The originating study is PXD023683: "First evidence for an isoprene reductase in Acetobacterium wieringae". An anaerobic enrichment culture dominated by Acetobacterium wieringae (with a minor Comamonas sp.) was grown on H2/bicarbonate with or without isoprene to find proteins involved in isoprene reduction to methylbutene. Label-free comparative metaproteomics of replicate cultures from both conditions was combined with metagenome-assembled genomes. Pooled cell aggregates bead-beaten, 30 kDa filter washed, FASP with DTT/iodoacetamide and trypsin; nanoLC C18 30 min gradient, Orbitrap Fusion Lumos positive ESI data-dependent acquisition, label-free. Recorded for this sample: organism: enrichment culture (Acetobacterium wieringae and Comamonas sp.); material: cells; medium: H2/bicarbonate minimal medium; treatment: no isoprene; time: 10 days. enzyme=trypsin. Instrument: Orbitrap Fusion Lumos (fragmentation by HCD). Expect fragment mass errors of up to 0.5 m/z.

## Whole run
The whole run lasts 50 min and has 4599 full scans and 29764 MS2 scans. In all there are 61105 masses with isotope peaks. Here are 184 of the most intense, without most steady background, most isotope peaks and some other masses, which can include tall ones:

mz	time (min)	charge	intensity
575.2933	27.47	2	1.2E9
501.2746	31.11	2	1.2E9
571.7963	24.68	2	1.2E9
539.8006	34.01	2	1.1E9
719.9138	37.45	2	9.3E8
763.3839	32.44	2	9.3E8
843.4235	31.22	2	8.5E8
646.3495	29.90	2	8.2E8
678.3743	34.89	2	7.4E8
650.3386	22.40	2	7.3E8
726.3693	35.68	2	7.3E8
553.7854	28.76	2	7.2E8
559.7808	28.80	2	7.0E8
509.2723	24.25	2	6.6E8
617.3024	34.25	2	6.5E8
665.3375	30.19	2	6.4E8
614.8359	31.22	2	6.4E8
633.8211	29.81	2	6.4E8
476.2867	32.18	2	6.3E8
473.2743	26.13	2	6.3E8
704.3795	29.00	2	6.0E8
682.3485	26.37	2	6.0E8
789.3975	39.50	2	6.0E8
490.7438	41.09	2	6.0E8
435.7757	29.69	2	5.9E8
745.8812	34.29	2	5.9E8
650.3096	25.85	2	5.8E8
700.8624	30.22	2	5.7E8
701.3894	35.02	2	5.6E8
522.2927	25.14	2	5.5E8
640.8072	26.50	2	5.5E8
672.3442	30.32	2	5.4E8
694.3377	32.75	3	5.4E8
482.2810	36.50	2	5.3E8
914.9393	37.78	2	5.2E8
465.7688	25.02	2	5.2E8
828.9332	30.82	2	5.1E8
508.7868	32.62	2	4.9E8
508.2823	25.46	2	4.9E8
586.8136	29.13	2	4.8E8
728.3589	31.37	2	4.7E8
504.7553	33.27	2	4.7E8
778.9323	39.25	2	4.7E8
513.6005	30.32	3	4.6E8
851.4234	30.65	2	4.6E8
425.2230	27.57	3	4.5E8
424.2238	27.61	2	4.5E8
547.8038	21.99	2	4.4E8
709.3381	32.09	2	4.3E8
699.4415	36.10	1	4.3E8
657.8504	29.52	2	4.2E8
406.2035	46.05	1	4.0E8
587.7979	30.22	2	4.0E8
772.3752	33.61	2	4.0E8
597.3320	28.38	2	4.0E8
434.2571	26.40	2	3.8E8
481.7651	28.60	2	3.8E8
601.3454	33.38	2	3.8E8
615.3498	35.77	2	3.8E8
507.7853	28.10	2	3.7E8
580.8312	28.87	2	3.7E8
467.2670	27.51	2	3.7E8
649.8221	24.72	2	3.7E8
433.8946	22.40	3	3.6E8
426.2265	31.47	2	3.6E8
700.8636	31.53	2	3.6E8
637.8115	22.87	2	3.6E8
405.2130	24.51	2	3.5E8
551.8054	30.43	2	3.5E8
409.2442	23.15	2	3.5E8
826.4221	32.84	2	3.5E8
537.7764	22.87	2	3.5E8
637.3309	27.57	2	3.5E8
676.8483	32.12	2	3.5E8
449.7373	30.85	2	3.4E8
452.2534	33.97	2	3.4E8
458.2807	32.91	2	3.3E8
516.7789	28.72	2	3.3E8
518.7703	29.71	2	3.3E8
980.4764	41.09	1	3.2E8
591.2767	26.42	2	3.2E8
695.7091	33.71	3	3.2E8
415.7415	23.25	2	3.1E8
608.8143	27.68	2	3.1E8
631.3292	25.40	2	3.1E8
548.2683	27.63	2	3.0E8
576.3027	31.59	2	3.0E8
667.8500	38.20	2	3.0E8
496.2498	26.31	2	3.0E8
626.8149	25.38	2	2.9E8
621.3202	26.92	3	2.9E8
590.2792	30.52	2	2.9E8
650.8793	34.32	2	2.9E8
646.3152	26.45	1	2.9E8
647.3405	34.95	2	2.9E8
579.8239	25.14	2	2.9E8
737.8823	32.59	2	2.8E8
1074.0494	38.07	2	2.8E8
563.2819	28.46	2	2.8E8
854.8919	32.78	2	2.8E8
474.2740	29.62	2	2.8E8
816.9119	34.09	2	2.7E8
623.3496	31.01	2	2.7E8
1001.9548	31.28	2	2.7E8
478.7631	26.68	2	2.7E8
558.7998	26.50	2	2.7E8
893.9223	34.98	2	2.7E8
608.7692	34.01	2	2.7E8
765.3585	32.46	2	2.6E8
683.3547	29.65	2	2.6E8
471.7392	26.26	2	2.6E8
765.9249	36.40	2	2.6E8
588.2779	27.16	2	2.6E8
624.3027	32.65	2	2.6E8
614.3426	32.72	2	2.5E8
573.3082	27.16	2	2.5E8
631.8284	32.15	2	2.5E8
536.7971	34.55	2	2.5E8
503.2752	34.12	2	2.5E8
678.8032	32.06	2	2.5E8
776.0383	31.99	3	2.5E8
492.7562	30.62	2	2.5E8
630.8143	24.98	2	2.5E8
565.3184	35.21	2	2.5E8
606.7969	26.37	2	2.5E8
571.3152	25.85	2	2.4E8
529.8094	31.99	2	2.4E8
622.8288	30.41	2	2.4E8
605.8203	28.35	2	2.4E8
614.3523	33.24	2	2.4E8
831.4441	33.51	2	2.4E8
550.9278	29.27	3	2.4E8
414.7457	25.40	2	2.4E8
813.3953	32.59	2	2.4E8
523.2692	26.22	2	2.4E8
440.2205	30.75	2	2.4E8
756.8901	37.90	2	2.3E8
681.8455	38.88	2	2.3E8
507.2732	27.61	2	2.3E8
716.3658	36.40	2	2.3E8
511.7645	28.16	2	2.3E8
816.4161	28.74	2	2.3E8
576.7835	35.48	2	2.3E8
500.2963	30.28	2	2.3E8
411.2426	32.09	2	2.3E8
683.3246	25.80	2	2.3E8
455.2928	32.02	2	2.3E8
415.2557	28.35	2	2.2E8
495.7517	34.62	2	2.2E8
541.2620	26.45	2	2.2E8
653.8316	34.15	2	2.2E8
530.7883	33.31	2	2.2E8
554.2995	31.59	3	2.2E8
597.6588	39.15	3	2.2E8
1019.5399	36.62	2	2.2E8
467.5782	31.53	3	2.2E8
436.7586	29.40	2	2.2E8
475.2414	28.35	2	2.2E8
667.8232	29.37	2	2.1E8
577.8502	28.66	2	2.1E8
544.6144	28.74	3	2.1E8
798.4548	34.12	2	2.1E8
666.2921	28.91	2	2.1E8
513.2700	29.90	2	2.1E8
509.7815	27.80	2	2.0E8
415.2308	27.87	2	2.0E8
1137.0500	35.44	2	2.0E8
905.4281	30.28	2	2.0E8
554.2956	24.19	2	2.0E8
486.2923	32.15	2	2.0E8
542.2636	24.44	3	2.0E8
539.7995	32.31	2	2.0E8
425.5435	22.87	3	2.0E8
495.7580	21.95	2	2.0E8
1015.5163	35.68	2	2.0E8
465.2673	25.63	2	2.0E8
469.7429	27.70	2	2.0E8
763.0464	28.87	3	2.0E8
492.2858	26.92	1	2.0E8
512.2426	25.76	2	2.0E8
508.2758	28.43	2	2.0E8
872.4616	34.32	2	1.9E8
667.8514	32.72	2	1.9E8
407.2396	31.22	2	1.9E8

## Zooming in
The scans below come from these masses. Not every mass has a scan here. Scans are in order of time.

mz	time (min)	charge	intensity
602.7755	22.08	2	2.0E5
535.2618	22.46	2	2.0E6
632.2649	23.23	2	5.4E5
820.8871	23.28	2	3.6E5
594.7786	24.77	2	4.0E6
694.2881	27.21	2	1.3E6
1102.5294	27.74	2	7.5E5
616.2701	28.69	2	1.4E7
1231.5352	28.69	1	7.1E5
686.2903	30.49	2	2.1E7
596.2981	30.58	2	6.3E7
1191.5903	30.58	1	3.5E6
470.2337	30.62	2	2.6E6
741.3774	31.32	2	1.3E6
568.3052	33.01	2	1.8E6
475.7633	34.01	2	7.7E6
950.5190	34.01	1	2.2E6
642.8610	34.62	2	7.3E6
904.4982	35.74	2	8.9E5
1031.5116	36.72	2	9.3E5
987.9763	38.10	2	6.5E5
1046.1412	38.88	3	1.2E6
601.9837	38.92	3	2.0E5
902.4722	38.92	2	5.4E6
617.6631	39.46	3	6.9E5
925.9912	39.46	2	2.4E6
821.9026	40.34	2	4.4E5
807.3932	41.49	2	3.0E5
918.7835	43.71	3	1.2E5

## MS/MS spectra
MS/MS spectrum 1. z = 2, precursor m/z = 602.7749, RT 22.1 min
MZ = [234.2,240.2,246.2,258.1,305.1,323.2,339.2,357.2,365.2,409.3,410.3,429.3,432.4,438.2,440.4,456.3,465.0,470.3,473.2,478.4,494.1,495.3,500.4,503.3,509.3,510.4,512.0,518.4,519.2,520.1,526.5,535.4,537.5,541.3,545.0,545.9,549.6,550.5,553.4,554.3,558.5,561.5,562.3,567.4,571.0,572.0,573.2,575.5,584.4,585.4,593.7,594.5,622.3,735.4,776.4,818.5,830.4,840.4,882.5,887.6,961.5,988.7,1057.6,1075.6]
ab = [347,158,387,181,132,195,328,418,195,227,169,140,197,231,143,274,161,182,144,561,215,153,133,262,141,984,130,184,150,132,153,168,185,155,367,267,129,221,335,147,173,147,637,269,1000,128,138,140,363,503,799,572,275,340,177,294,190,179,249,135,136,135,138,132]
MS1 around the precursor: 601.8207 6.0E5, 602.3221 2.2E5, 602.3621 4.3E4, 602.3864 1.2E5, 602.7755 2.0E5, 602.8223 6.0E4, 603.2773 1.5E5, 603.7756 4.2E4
Interpreted peaks: y2 (234.2); y3 (365.2); y4 (494.1); y5 (622.3); y6 (735.4); y7 (882.5); y8(2+) (510.4); y9(2+) (567.4); b3 (323.2); b4 (470.3); b7 (840.4); b3-H2O (305.1); parent-H2O(2+) (593.7)
Interpretation: ANHM(+15.99)IQEMSK (confidence 99%)

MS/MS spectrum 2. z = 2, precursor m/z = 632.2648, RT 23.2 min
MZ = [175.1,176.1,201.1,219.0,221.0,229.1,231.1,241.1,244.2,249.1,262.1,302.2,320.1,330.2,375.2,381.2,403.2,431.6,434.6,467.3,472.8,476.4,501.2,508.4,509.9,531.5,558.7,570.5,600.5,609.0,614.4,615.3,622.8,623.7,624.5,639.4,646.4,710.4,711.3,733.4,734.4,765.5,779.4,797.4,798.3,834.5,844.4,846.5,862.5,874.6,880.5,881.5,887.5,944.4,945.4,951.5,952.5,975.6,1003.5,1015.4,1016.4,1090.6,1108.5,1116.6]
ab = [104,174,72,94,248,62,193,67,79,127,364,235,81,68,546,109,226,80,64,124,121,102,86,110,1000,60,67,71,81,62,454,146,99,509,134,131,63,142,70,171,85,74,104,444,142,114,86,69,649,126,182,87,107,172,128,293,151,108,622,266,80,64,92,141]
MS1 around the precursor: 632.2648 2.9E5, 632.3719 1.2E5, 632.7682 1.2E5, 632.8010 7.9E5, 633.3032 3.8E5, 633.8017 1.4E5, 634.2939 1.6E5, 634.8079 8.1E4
Interpreted peaks: y3 (381.2); y5 (639.4); y6 (710.4); y7 (797.4); y8 (944.4); y8(2+) (472.8); y9 (1015.4); y9(2+) (508.4); y10 (1116.6); y10(2+) (558.7); b2 (249.1); b4 (467.3); y7-H2O (779.4); b2-H2O (231.1); b3-H2O (302.2); b3 or y5(2+) (320.1); parent-H2O(2+) (623.7); y6 13C (711.3); y7 13C (798.3); y8 13C (945.4); y9 13C (1016.4)
Interpretation: FTAM(+15.99)SAEEM(+15.99)SK (confidence 99%)

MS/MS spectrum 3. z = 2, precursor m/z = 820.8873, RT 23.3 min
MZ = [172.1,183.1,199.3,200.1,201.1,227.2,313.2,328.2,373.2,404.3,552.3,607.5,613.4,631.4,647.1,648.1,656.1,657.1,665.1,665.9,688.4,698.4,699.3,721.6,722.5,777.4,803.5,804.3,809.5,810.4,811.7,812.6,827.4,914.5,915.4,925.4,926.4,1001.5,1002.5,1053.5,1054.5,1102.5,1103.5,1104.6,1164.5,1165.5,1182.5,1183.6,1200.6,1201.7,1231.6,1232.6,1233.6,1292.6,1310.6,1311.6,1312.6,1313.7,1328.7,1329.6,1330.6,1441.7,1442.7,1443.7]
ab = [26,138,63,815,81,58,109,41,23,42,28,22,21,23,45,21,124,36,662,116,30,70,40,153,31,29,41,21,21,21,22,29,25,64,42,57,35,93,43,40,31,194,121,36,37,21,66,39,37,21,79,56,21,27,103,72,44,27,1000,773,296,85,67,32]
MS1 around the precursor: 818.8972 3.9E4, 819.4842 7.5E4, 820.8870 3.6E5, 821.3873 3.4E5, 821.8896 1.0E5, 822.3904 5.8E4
Interpreted peaks: none
Interpretation: unidentified

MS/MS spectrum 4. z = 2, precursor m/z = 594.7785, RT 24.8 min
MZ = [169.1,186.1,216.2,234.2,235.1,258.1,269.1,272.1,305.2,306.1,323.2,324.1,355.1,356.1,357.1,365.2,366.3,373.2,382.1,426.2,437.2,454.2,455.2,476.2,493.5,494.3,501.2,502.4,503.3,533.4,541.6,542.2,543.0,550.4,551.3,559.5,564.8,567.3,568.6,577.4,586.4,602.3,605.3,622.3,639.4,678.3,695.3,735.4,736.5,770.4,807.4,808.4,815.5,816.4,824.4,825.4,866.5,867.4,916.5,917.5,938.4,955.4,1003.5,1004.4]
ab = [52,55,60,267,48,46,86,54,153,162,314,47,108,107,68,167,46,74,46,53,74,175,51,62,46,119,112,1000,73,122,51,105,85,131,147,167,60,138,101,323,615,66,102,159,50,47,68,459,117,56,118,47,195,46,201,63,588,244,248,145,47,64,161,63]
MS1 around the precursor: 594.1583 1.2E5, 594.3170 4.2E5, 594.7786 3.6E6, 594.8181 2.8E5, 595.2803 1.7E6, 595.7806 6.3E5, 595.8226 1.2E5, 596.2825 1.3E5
Relative to scan 1, the neutral mass is about 15.99 Da lighter. Shared peaks include scan 1's b3, y2, y3, y4, y5 and y6. Shifted by that mass, divided by the ion's charge: scan 1's b4 to 454.2, b7 to 824.4, y7 to 866.5, y8(2+) to 502.4, y9(2+) to 559.5.
Interpreted peaks: y2 (234.2); y3 (365.2); y4 (494.3); y5 (622.3); y6 (735.4); y7 (866.5); y8 (1003.5); y8(2+) (502.4); y9(2+) (559.5); b2 (186.1); b3 (323.2); b4 (454.2); b5 (567.3); b6 (695.3); b7 (824.4); b8 (955.4); y2-H2O (216.2); y4-H2O (476.2); y5-NH3 (605.3); b2-NH3 (169.1); b3-H2O (305.2); b3-NH3 (306.1); b4-NH3 (437.2); b6-NH3 (678.3); b7-NH3 (807.4); b8-NH3 (938.4); a4 (426.2); y3 13C (366.3); b4 13C (455.2); y6 13C (736.5); b7-NH3 13C (808.4); b7 13C (825.4); y7 13C (867.4); y8 13C (1004.4)
Interpretation: ANHMIQEMSK (confidence 99%)

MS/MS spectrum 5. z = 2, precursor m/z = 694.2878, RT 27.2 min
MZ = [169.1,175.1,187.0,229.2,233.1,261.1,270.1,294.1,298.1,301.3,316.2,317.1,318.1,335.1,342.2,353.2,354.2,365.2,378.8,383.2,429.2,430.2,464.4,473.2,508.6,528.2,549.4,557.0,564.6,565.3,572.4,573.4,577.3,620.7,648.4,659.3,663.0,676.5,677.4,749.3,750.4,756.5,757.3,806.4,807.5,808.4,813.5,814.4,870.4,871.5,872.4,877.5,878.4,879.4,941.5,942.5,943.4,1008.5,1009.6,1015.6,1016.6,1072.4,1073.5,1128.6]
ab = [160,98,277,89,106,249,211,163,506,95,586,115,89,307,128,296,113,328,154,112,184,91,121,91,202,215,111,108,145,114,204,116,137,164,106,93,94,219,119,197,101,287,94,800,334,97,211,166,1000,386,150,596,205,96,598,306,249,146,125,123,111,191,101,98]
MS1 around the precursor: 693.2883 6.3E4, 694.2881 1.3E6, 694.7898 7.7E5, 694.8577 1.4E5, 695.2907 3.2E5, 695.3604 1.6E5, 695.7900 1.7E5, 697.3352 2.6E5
Interpreted peaks: y2 (294.1); y3 (365.2); y4 (528.2); y5 (659.3); y6 (756.5); y6(2+) (378.8); y7 (813.5); y8 (870.4); y9 (941.5); y10 (1072.4); b2 (187.0); b3 (316.2); b2-H2O (169.1); b3-H2O (298.1); b4-H2O (429.2); y6 13C (757.3); y8 13C (871.5); y9 13C (942.5); y10 13C (1073.5)
Interpretation: EGEMAGGPMYAM(+15.99)K (confidence 99%)

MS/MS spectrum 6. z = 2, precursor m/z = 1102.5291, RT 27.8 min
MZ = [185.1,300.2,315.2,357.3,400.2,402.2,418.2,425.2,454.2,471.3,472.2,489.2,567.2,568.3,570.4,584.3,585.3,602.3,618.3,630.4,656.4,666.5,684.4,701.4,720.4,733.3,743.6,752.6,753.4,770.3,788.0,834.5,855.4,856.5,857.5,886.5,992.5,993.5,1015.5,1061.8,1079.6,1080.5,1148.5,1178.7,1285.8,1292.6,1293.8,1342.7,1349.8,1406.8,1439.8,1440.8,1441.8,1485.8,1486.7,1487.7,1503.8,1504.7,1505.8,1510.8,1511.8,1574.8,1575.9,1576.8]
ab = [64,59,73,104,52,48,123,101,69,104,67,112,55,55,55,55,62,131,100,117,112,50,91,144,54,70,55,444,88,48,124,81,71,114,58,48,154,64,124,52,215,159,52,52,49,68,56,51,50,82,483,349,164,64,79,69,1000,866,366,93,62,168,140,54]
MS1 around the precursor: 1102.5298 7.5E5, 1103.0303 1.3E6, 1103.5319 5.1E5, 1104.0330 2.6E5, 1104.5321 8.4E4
Interpreted peaks: y3 (357.3); y4 (471.3); y5 (618.3); y6 (733.3); y7 (834.5); y9 (992.5); y10 (1079.6); y11 (1178.7); y12 (1292.6); y13 (1349.8); y14 (1406.8); y15 (1503.8); y15(2+) (752.6); y16 (1574.8); y16(2+) (788.0); b3 (300.2); b6 (630.4); b7 (701.4); b9 (855.4); y13-H2O(2+) (666.5); y15-H2O (1485.8); y15-NH3 (1486.7); y15-H2O(2+) (743.6); b7-NH3 (684.4); a2 (185.1); a6 (602.3); a8 (770.3); a15 (1342.7); y9 13C (993.5); y10 13C (1080.5); y12 13C (1293.8); y15-NH3 13C (1487.7); y15 13C (1504.7); y16 13C (1575.9)
Interpretation: LVSSNEAPGGNVSGTTDM(+15.99)NPIK (confidence 99%)

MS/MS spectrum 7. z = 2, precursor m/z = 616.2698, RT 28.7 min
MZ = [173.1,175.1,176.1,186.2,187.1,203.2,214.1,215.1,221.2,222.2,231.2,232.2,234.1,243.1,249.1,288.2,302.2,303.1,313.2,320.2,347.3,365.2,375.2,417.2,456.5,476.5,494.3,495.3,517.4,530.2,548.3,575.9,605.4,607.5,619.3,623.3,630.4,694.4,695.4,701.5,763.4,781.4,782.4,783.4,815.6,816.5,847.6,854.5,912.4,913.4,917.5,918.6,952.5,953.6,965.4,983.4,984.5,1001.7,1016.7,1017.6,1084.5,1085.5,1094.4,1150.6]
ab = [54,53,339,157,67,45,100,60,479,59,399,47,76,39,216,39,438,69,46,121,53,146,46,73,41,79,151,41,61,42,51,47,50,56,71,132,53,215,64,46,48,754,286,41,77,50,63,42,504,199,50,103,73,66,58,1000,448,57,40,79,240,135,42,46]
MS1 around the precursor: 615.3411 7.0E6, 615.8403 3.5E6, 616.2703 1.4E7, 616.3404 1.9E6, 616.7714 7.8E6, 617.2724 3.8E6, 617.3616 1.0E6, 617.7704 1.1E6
Compared with scan 2, this peptide measures about 31.99 Da lighter. The peaks in common include that scan's b2. Moved by the same mass: that scan's y8 to 912.4, y9 to 983.4, y10 to 1084.5.
Interpreted peaks: y2 (234.1); y3 (365.2); y4 (494.3); y5 (623.3); y6 (694.4); y7 (781.4); y8 (912.4); y9 (983.4); y10 (1084.5); b2 (249.1); b3 (320.2); b10 (1085.5); y3-H2O (347.3); y5-H2O (605.4); y7-H2O (763.4); y9-H2O (965.4); b2-H2O (231.2); b3-H2O (302.2); a2 (221.2); parent-H2O(2+) (607.5); y4 13C (495.3); y6 13C (695.4); y7 13C (782.4); y8 13C (913.4); y9 13C (984.5)
Interpretation: FTAMSAEEMSK (confidence 99%)

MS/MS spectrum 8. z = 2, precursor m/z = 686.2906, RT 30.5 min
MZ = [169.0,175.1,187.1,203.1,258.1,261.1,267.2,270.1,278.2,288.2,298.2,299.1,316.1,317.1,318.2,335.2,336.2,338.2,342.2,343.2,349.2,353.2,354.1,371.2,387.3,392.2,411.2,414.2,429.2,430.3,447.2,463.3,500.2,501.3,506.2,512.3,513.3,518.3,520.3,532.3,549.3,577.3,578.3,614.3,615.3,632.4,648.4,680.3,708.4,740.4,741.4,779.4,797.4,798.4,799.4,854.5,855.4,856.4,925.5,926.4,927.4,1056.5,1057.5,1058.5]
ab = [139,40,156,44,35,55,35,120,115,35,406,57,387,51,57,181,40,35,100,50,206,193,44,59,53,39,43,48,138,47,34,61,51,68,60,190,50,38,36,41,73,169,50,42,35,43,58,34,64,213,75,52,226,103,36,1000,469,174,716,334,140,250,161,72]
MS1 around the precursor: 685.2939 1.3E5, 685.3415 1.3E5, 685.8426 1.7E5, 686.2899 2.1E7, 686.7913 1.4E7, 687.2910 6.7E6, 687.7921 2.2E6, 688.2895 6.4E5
Against scan 5, this peptide measures about 15.99 Da lighter. The peaks in common include that scan's b2 and b3. Shifted by that mass: scan 5's y2 to 278.2, y3 to 349.2, y4 to 512.3, y6 to 740.4, y7 to 797.4.
Interpreted peaks: y2 (278.2); y3 (349.2); y4 (512.3); y6 (740.4); y7 (797.4); y8 (854.5); y9 (925.5); y9(2+) (463.3); y10 (1056.5); b2 (187.1); b3 (316.1); b4 (447.2); b5 (518.3); b7 (632.4); y2-NH3 (261.1); y7-H2O (779.4); b2-H2O (169.0); b3-H2O (298.2); b4-H2O (429.2); b5-H2O (500.2); b7-H2O (614.3); a3 (288.2); b4-H2O 13C (430.3); y4 13C (513.3); y6 13C (741.4); y7 13C (798.4); y8 13C (855.4); y9 13C (926.4); y10 13C (1057.5)
Interpretation: EGEMAGGPMYAMK (confidence 99%)

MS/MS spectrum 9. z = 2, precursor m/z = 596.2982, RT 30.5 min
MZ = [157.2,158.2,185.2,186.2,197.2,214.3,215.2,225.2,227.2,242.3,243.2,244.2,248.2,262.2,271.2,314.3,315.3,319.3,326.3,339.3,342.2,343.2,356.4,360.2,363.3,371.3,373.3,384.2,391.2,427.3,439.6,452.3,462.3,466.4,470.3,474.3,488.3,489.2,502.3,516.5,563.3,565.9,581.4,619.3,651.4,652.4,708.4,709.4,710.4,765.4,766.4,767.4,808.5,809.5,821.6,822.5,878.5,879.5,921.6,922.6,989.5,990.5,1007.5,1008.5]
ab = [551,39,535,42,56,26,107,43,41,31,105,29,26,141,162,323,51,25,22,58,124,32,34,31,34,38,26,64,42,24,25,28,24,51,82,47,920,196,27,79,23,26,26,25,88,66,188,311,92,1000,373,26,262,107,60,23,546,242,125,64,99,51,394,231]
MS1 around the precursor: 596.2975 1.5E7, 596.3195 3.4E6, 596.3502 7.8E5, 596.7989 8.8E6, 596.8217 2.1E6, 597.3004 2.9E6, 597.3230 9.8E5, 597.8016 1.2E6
Interpreted peaks: y2 (262.2); y3 (391.2); y4 (488.3); y5 (651.4); y5(2+) (326.3); y6 (708.4); y7 (765.4); y8 (878.5); y9 (1007.5); b2 (185.2); b3 (314.3); b4 (427.3); y3-H2O (373.3); y4-H2O (470.3); y9-H2O (989.5); b5-H2O (466.4); a2 (157.2); y4 13C (489.2); y7 13C (766.4); y8 13C (879.5); y9 13C (1008.5)
Interpretation: ALELGGYPEDK (confidence 99%)

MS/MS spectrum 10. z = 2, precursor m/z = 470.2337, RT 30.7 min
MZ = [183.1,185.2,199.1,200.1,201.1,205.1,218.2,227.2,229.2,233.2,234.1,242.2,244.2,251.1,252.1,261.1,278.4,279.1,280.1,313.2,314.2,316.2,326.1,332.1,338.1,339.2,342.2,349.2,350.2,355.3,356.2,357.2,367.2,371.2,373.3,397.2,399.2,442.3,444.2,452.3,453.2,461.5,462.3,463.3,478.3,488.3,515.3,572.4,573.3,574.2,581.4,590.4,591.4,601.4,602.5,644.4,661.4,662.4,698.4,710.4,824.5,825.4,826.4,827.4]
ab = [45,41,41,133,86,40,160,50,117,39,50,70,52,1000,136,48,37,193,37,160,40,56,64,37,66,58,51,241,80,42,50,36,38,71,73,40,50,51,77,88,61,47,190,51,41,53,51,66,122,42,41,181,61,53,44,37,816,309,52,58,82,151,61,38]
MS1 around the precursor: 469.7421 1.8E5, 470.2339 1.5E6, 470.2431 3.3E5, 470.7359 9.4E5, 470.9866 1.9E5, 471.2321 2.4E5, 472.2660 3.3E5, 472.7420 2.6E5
Interpreted peaks: y2 (218.2); y3 (349.2); y4 (462.3); y5 (590.4); y6 (661.4); y7 (824.5); b2 (279.1); b3 (350.2); b4 (478.3); y2-H2O (200.1); y6-NH3 (644.4); b2-H2O (261.1); a2 (251.1); b5-H2O or y5-NH3 (573.3); y4 13C (463.3); y6 13C (662.4)
Interpretation: N(+0.98)YAQIMAK (confidence 95%)

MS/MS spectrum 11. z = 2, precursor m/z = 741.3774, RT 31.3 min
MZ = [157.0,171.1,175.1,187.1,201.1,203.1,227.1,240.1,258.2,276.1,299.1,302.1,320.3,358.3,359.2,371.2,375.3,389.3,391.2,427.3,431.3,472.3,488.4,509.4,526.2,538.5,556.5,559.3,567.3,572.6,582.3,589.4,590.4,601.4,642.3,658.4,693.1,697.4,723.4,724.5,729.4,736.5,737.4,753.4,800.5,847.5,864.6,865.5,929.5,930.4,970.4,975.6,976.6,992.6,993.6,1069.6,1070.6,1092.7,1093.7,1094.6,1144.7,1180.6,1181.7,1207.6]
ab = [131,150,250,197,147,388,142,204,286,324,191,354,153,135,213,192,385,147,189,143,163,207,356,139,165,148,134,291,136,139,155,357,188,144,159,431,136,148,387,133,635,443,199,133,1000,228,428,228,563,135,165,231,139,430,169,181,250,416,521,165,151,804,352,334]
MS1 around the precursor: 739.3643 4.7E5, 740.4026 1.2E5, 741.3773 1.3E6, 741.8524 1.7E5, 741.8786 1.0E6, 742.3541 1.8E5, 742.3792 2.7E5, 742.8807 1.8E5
Interpreted peaks: y2 (276.1); y3 (375.3); y4 (488.4); y5 (589.4); y6 (736.5); y7 (864.6); y8 (992.6); y9 (1093.7); y10 (1180.6); b2 (203.1); b3 (302.1); b4 (389.3); y2-H2O (258.2); y3-NH3 (358.3); y7-NH3 (847.5); y8-NH3 (975.6); b4-H2O (371.2); b5-H2O (472.3); b6-NH3 (601.4); a2 (175.1); y6 13C (737.4); y7 13C (865.5); y8-NH3 13C (976.6); y8 13C (993.6); y9 13C (1094.6); y10 13C (1181.7)
Interpretation: SDVSTQQFTIVEK (confidence 99%)

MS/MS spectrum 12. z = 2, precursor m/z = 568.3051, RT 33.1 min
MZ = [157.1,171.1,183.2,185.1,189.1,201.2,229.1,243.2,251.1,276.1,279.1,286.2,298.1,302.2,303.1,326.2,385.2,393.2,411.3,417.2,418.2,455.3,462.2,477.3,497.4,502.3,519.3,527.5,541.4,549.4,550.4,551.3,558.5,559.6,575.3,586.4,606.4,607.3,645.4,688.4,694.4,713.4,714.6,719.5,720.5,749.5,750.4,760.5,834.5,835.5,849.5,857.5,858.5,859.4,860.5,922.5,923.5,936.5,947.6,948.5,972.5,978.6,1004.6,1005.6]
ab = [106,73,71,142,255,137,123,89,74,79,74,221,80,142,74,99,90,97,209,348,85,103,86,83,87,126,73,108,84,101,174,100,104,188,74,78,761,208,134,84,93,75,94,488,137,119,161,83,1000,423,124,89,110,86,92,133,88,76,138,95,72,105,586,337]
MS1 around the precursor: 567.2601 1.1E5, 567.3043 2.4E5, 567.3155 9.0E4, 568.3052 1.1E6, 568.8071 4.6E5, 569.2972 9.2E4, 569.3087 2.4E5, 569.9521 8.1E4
Interpreted peaks: y4 (462.2); y5 (549.4); y6 (606.4); y7 (719.5); y8 (834.5); y9 (947.6); y10 (1004.6); b2 (189.1); b3 (302.2); b4 (417.2); y2-NH3 (243.2); b2-H2O (171.1); b10-NH3 (972.5); a5 (502.3); parent-H2O(2+) (559.6); b4 13C (418.2); y6 13C (607.3); y7 13C (720.5); y8 13C (835.5); y9 13C (948.5); y10 13C (1005.6)
Interpretation: MGIDIGSTTIK (confidence 99%)

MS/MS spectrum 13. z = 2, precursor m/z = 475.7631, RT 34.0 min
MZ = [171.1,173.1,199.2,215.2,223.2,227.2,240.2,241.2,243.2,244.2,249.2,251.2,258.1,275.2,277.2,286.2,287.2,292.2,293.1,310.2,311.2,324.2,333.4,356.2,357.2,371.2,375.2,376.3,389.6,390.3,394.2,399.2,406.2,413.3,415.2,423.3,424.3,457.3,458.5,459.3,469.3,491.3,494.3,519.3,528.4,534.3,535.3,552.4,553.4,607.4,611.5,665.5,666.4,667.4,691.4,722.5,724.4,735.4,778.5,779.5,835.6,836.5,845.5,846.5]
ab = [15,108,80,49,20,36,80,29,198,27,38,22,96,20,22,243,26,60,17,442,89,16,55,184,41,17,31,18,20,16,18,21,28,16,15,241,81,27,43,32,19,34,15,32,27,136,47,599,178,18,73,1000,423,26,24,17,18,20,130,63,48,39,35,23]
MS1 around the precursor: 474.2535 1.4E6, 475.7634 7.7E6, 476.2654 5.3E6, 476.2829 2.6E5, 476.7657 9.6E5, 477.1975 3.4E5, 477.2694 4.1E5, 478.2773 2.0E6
Interpreted peaks: y2 (310.2); y3 (423.3); y4 (552.4); y5 (665.5); y5(2+) (333.4); y6 (778.5); y7 (835.6); b2 (173.1); b3 (286.2); b4 (399.2); b5 (528.4); y2-H2O (292.2); y3-NH3 (406.2); y4-H2O (534.3); a3 (258.1); y3 13C (424.3); y4 13C (553.4); y5 13C (666.4); y6 13C (779.5)
Interpretation: DGLIEIYK (confidence 99%)

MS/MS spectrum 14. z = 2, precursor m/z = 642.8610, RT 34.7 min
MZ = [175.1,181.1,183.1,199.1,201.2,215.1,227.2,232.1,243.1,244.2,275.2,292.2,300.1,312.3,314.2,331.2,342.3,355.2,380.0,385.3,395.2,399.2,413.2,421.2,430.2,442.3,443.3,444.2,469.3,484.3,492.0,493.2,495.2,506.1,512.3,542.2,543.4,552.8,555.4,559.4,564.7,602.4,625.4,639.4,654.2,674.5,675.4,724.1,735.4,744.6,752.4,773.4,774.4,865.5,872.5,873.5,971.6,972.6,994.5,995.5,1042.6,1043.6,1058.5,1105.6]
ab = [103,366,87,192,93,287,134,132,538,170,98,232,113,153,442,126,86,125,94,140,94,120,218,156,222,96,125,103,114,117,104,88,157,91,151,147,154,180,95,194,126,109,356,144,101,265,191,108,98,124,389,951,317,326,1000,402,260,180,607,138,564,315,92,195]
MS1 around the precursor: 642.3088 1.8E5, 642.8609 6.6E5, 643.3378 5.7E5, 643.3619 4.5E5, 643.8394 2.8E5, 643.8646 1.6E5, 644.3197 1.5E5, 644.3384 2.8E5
Interpreted peaks: y1 (175.1); y2 (232.1); y3 (331.2); y4 (430.2); y5 (559.4); y6 (674.5); y7 (773.4); y8 (872.5); y9 (971.6); y10 (1042.6); b2 (243.1); b3 (314.2); b4 (413.2); b5 (512.3); b4-H2O (395.2); a4 (385.3); a5 (484.3); a2 or y2-NH3 (215.1); y7 13C (774.4); y8 13C (873.5); y9 13C (972.6); y10 13C (1043.6)
Interpretation: LEAVVVDEVVGR (confidence 99%)

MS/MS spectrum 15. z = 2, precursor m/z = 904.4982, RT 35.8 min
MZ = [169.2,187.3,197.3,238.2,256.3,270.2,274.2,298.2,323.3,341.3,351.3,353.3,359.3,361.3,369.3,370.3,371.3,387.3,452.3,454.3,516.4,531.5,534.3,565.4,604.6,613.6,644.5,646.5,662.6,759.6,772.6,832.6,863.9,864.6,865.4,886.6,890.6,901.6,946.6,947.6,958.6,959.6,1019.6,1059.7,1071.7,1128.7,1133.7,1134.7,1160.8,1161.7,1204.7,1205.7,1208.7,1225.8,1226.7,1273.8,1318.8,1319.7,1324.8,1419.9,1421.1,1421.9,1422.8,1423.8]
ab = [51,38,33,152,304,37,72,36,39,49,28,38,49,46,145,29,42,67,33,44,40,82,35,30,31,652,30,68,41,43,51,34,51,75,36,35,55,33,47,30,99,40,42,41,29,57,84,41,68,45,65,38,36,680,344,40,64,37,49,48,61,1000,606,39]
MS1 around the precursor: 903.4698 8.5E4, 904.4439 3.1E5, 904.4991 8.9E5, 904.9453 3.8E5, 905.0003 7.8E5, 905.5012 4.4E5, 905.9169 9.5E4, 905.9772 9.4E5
Interpreted peaks: y4 (516.4); y5 (644.5); y6 (772.6); y7 (901.6); y8 (958.6); y9 (1071.7); y10 (1128.7); y11 (1225.8); y11(2+) (613.6); y12 (1324.8); y13 (1421.9); y11-NH3 (1208.7); b4-H2O (369.3); b6-H2O (565.4); b7-H2O (662.6); b9-H2O (832.6); a4 (359.3); b3-H2O or y2-H2O (256.3); b4-H2O 13C (370.3); y8 13C (959.6); y11 13C (1226.7); y13 13C (1422.8)
Interpretation: ATTIPVPGLGEQQEIVR (confidence 95%)

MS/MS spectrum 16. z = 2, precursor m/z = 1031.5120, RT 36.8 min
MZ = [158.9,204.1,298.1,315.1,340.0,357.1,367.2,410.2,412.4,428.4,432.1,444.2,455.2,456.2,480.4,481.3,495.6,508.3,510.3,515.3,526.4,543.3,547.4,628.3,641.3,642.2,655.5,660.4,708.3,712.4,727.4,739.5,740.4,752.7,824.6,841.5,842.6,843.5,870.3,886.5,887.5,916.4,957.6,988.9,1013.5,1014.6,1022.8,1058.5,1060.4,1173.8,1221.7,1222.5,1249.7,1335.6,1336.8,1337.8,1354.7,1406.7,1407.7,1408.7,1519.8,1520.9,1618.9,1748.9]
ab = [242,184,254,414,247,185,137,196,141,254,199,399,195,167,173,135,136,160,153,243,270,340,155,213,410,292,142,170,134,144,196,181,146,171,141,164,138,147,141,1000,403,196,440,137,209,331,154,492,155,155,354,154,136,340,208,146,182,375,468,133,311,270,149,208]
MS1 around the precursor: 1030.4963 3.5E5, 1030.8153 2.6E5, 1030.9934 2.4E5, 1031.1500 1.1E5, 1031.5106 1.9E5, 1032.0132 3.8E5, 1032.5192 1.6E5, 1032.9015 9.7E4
Interpreted peaks: y4 (432.1); y5 (547.4); y6 (660.4); y8 (886.5); y9 (957.6); y10 (1058.5); y11 (1221.7); y12 (1335.6); y13 (1406.7); y14 (1519.8); y15 (1618.9); b2 (315.1); b3 (444.2); b4 (543.3); b6 (727.4); b7 (841.5); b2-NH3 (298.1); b4-NH3 (526.4); b7-NH3 (824.6); a4 (515.3); a5 (628.3); parent-H2O(2+) (1022.8); y8 13C (887.5); y11 13C (1222.5); y12 13C (1336.8); y14 13C (1520.9)
Interpretation: WQEVLANYTAPELDADVK (confidence 99%)

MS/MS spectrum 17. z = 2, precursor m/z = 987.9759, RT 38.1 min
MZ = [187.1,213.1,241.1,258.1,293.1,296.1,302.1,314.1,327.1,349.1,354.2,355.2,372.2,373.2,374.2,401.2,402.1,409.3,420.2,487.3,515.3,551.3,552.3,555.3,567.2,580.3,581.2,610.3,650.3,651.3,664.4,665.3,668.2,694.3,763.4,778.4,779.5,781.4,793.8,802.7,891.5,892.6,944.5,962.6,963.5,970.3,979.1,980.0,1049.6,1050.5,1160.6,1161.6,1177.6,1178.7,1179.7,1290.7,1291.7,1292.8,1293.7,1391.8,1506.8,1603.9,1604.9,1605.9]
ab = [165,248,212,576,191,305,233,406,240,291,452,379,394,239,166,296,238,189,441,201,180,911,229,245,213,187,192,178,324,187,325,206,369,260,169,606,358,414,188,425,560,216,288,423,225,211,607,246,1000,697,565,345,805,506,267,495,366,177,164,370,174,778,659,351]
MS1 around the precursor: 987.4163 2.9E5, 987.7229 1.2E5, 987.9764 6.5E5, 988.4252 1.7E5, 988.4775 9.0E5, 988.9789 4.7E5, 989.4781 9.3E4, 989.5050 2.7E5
Interpreted peaks: y3 (349.1); y4 (420.2); y5 (551.3); y6 (664.4); y7 (778.4); y8 (891.5); y9 (962.6); y10 (1049.6); y11 (1177.6); y12 (1290.7); y13 (1391.8); y14 (1506.8); y15 (1603.9); y15(2+) (802.7); b2 (258.1); b3 (372.2); y9-H2O (944.5); y11-H2O(2+) (580.3); b2-NH3 (241.1); b3-H2O (354.2); b5-NH3 (567.2); b6-NH3 (668.2); b7-NH3 (781.4); parent-H2O(2+) (979.1); y5 13C (552.3); y7 13C (779.5); y8 13C (892.6); y9 13C (963.5); y10 13C (1050.5); y11 13C (1178.7); y12 13C (1291.7); y15 13C (1604.9)
Interpretation: QENPDTLQSALNIMASDK (confidence 99%)

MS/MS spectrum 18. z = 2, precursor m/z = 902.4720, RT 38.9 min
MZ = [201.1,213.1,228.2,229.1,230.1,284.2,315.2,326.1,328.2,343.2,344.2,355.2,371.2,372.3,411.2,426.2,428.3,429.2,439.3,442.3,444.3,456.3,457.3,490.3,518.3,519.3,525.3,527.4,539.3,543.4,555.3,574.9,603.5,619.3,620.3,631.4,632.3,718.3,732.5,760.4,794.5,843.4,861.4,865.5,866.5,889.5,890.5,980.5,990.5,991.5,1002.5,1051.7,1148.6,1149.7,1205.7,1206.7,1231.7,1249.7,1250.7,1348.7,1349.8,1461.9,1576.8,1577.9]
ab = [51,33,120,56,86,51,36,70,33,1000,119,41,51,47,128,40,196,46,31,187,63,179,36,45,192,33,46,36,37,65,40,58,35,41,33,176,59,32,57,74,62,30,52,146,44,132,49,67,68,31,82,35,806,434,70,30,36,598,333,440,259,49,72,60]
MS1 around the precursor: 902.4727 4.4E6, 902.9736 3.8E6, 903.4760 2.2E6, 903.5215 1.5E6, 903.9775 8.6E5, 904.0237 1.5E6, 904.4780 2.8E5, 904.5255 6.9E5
Interpreted peaks: y4 (518.3); y5 (631.4); y6 (794.5); y7 (865.5); y8 (980.5); y9 (1051.7); y10 (1148.6); y10(2+) (574.9); y11 (1249.7); y12 (1348.7); y13 (1461.9); y14 (1576.8); b2 (228.2); b3 (343.2); b4 (456.3); b5 (555.3); y3-H2O (371.2); y11-H2O (1231.7); b3-NH3 (326.1); b4-NH3 (439.3); a3 (315.2); a4 (428.3); a5 (527.4); b4 13C (457.3); y4 13C (519.3); y5 13C (632.3); y7 13C (866.5); y10 13C (1149.7); y11 13C (1250.7); y12 13C (1349.8); y14 13C (1577.9)
Interpretation: INDIVTPADAYLEELK (confidence 99%)

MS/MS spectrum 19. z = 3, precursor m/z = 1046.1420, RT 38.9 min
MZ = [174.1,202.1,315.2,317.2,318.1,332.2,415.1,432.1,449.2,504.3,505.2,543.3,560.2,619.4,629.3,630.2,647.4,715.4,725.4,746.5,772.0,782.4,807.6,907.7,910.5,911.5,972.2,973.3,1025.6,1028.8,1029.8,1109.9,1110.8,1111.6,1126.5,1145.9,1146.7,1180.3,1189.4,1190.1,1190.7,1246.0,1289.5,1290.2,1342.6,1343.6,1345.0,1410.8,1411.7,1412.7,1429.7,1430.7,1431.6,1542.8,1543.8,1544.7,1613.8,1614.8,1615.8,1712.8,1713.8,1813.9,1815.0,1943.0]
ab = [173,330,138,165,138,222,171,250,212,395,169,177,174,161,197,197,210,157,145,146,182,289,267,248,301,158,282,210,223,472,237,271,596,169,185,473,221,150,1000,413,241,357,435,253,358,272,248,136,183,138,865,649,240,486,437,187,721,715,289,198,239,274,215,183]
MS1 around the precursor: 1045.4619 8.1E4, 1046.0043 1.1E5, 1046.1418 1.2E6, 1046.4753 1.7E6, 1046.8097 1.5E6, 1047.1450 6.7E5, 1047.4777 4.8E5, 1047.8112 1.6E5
Interpreted peaks: y3 (332.2); y5 (504.3); y6 (619.4); y7 (782.4); y8 (910.5); y9 (1025.6); y10 (1126.5); y12 (1342.6); y13 (1429.7); y13(2+) (715.4); y14 (1542.8); y14(2+) (772.0); y15 (1613.8); y15(2+) (807.6); y16 (1712.8); y17 (1813.9); y17(2+) (907.7); y18 (1943.0); y18(2+) (972.2); y19(2+) (1028.8); y20(2+) (1109.9); y21(2+) (1145.9); y22(2+) (1189.4); y23(2+) (1246.0); y24(2+) (1289.5); y26(2+) (1410.8); b2 (202.1); b3 (317.2); b4 (432.1); b5 (560.2); b6 (647.4); y3-NH3 (315.2); y13-H2O (1411.7); y22-H2O(2+) (1180.3); b4-NH3 (415.1); b5-NH3 (543.3); b6-H2O (629.3); a2 (174.1); y5 13C (505.2); y8 13C (911.5); y12 13C (1343.6); y13-H2O 13C (1412.7); y13 13C (1430.7); y14 13C (1543.8); y15 13C (1614.8); y16 13C (1713.8); y17 13C (1815.0)
Interpretation: NSDDQSLSAYLETVALSSETDKYDGDQGK (confidence 99%)

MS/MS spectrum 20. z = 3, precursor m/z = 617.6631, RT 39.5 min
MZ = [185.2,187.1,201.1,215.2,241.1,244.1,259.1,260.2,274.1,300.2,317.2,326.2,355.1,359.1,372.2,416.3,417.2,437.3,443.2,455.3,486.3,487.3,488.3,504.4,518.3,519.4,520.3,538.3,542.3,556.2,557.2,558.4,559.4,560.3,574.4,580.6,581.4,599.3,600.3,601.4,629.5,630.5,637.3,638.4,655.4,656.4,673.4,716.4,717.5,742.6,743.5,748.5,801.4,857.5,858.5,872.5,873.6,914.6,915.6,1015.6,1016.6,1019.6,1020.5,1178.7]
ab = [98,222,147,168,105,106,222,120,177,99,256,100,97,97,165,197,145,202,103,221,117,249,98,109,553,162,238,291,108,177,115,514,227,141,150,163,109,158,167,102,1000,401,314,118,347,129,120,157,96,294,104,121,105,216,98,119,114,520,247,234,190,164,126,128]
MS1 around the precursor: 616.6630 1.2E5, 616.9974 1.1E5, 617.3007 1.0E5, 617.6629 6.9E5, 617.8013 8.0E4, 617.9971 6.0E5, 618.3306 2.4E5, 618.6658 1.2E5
Interpreted peaks: y2 (260.2); y3 (317.2); y4 (416.3); y5 (487.3); y5(2+) (244.1); y6 (558.4); y7 (629.5); y8 (742.6); y9 (857.5); y10 (914.6); y11 (1015.6); y12 (1178.7); b2 (259.1); b3 (372.2); b5 (574.4); b6 (673.4); y3-NH3 (300.2); b2-H2O (241.1); b5-H2O (556.2); b6-H2O (655.4); y5 13C (488.3); y6 13C (559.4); y7 13C (630.5); b6-H2O 13C (656.4); y8 13C (743.5); y9 13C (858.5); y10 13C (915.6); y11 13C (1016.6)
Interpretation: EEITTVYTGDIAAAVGLK (confidence 99%)

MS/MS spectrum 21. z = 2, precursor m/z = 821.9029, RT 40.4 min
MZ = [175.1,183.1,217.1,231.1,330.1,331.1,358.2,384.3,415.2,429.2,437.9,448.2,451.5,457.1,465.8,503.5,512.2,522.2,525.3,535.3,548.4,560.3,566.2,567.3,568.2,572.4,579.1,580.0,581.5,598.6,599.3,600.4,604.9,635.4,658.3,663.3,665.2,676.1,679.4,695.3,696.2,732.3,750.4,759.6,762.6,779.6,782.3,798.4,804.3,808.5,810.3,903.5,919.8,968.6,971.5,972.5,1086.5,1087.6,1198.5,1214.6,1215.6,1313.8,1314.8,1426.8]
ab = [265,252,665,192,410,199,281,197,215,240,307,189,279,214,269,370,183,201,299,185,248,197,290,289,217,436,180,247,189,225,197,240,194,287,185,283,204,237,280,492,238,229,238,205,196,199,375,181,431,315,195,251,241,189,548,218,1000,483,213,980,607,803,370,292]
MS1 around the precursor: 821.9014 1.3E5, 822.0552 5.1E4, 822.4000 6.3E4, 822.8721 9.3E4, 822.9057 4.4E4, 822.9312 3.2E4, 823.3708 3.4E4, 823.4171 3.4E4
Interpreted peaks: y1 (175.1); y3 (451.5); y4 (566.2); y5 (695.3); y6 (808.5); y7 (971.5); y8 (1086.5); y9 (1214.6); y10 (1313.8); y11 (1426.8); b2 (217.1); b3 (330.1); b4 (429.2); y4-H2O (548.4); y5 13C (696.2); y7 13C (972.5); y8 13C (1087.6); y9 13C (1215.6); y10 13C (1314.8)
Interpretation: SEIVQDYIEDYLR (confidence 99%)

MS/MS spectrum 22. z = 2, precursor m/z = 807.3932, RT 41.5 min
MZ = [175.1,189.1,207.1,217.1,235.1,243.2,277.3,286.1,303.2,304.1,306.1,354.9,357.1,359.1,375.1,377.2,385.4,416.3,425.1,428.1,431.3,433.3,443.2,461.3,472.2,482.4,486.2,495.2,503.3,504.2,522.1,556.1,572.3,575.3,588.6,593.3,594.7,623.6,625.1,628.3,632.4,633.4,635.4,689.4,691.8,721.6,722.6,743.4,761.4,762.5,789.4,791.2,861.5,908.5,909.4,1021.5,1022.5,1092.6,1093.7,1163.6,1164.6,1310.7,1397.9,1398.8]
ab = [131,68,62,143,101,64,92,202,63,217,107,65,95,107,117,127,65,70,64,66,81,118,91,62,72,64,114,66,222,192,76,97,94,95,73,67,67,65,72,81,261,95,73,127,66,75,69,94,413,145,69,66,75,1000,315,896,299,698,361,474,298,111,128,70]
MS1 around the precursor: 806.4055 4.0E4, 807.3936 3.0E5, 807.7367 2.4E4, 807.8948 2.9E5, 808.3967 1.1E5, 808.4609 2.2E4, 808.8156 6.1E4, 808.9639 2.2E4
Interpreted peaks: y1 (175.1); y2 (303.2); y3 (416.3); y4 (503.3); y5 (632.4); y6 (761.4); y7 (908.5); y8 (1021.5); y9 (1092.6); y10 (1163.6); y11 (1310.7); y12 (1397.9); b2 (217.1); b3 (304.1); b5 (522.1); b6 (593.3); y4-NH3 (486.2); y6-H2O (743.4); b4-H2O (433.3); b6-H2O (575.3); a2 (189.1); b3-H2O or y2-NH3 (286.1); y5 13C (633.4); y6 13C (762.5); y7 13C (909.4); y8 13C (1022.5); y9 13C (1093.7); y10 13C (1164.6); y12 13C (1398.8)
Interpretation: SESFAALFEESLQR (confidence 99%)

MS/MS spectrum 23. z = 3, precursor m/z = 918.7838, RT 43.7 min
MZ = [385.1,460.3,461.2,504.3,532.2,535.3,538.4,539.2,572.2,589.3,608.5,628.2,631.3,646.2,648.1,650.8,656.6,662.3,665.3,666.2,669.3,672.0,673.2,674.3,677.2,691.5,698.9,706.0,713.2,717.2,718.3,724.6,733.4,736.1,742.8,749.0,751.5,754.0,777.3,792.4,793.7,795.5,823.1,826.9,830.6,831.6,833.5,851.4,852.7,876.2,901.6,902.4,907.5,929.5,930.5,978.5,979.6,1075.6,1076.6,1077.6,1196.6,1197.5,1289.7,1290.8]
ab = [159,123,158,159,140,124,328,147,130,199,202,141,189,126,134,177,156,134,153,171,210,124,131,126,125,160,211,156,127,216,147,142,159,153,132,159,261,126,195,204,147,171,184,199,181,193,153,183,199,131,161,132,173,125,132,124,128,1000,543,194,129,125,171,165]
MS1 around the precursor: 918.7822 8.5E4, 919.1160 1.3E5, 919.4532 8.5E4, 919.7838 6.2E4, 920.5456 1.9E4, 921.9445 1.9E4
Interpreted peaks: y6 (691.5); y7 (792.4); y8 (907.5); y9 (978.5); y10 (1075.6); y10(2+) (538.4); y12 (1289.7); b4 (461.2); b5 (532.2); b6 (589.3); b8 (851.4); b11 (1196.6); b14(2+) (733.4); y10 13C (1076.6); y12 13C (1290.8)
Interpretation: MIESAGFDMVDLGVDVPADTFVQAVK (confidence 90%)

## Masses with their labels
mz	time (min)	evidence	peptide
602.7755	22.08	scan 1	ANHM(+15.99)IQEMSK
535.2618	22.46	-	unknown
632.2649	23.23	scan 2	FTAM(+15.99)SAEEM(+15.99)SK
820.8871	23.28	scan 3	unknown
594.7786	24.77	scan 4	ANHMIQEMSK
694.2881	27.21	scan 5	EGEMAGGPMYAM(+15.99)K
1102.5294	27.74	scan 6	LVSSNEAPGGNVSGTTDM(+15.99)NPIK
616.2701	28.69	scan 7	FTAMSAEEMSK
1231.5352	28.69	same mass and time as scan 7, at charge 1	FTAMSAEEMSK
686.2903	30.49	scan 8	EGEMAGGPMYAMK
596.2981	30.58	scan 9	ALELGGYPEDK
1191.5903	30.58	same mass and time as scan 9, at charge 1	ALELGGYPEDK
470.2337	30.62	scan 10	N(+0.98)YAQIMAK
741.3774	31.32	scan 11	SDVSTQQFTIVEK
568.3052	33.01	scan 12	MGIDIGSTTIK
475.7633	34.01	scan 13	DGLIEIYK
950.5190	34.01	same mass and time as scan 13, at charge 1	DGLIEIYK
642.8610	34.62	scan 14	LEAVVVDEVVGR
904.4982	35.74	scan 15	ATTIPVPGLGEQQEIVR
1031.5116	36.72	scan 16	WQEVLANYTAPELDADVK
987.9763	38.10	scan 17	QENPDTLQSALNIMASDK
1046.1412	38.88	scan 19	NSDDQSLSAYLETVALSSETDKYDGDQGK
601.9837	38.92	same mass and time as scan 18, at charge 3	INDIVTPADAYLEELK
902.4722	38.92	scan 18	INDIVTPADAYLEELK
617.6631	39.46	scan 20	EEITTVYTGDIAAAVGLK
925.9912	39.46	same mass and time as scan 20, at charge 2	EEITTVYTGDIAAAVGLK
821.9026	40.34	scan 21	SEIVQDYIEDYLR
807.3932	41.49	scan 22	SESFAALFEESLQR
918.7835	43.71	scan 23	MIESAGFDMVDLGVDVPADTFVQAVK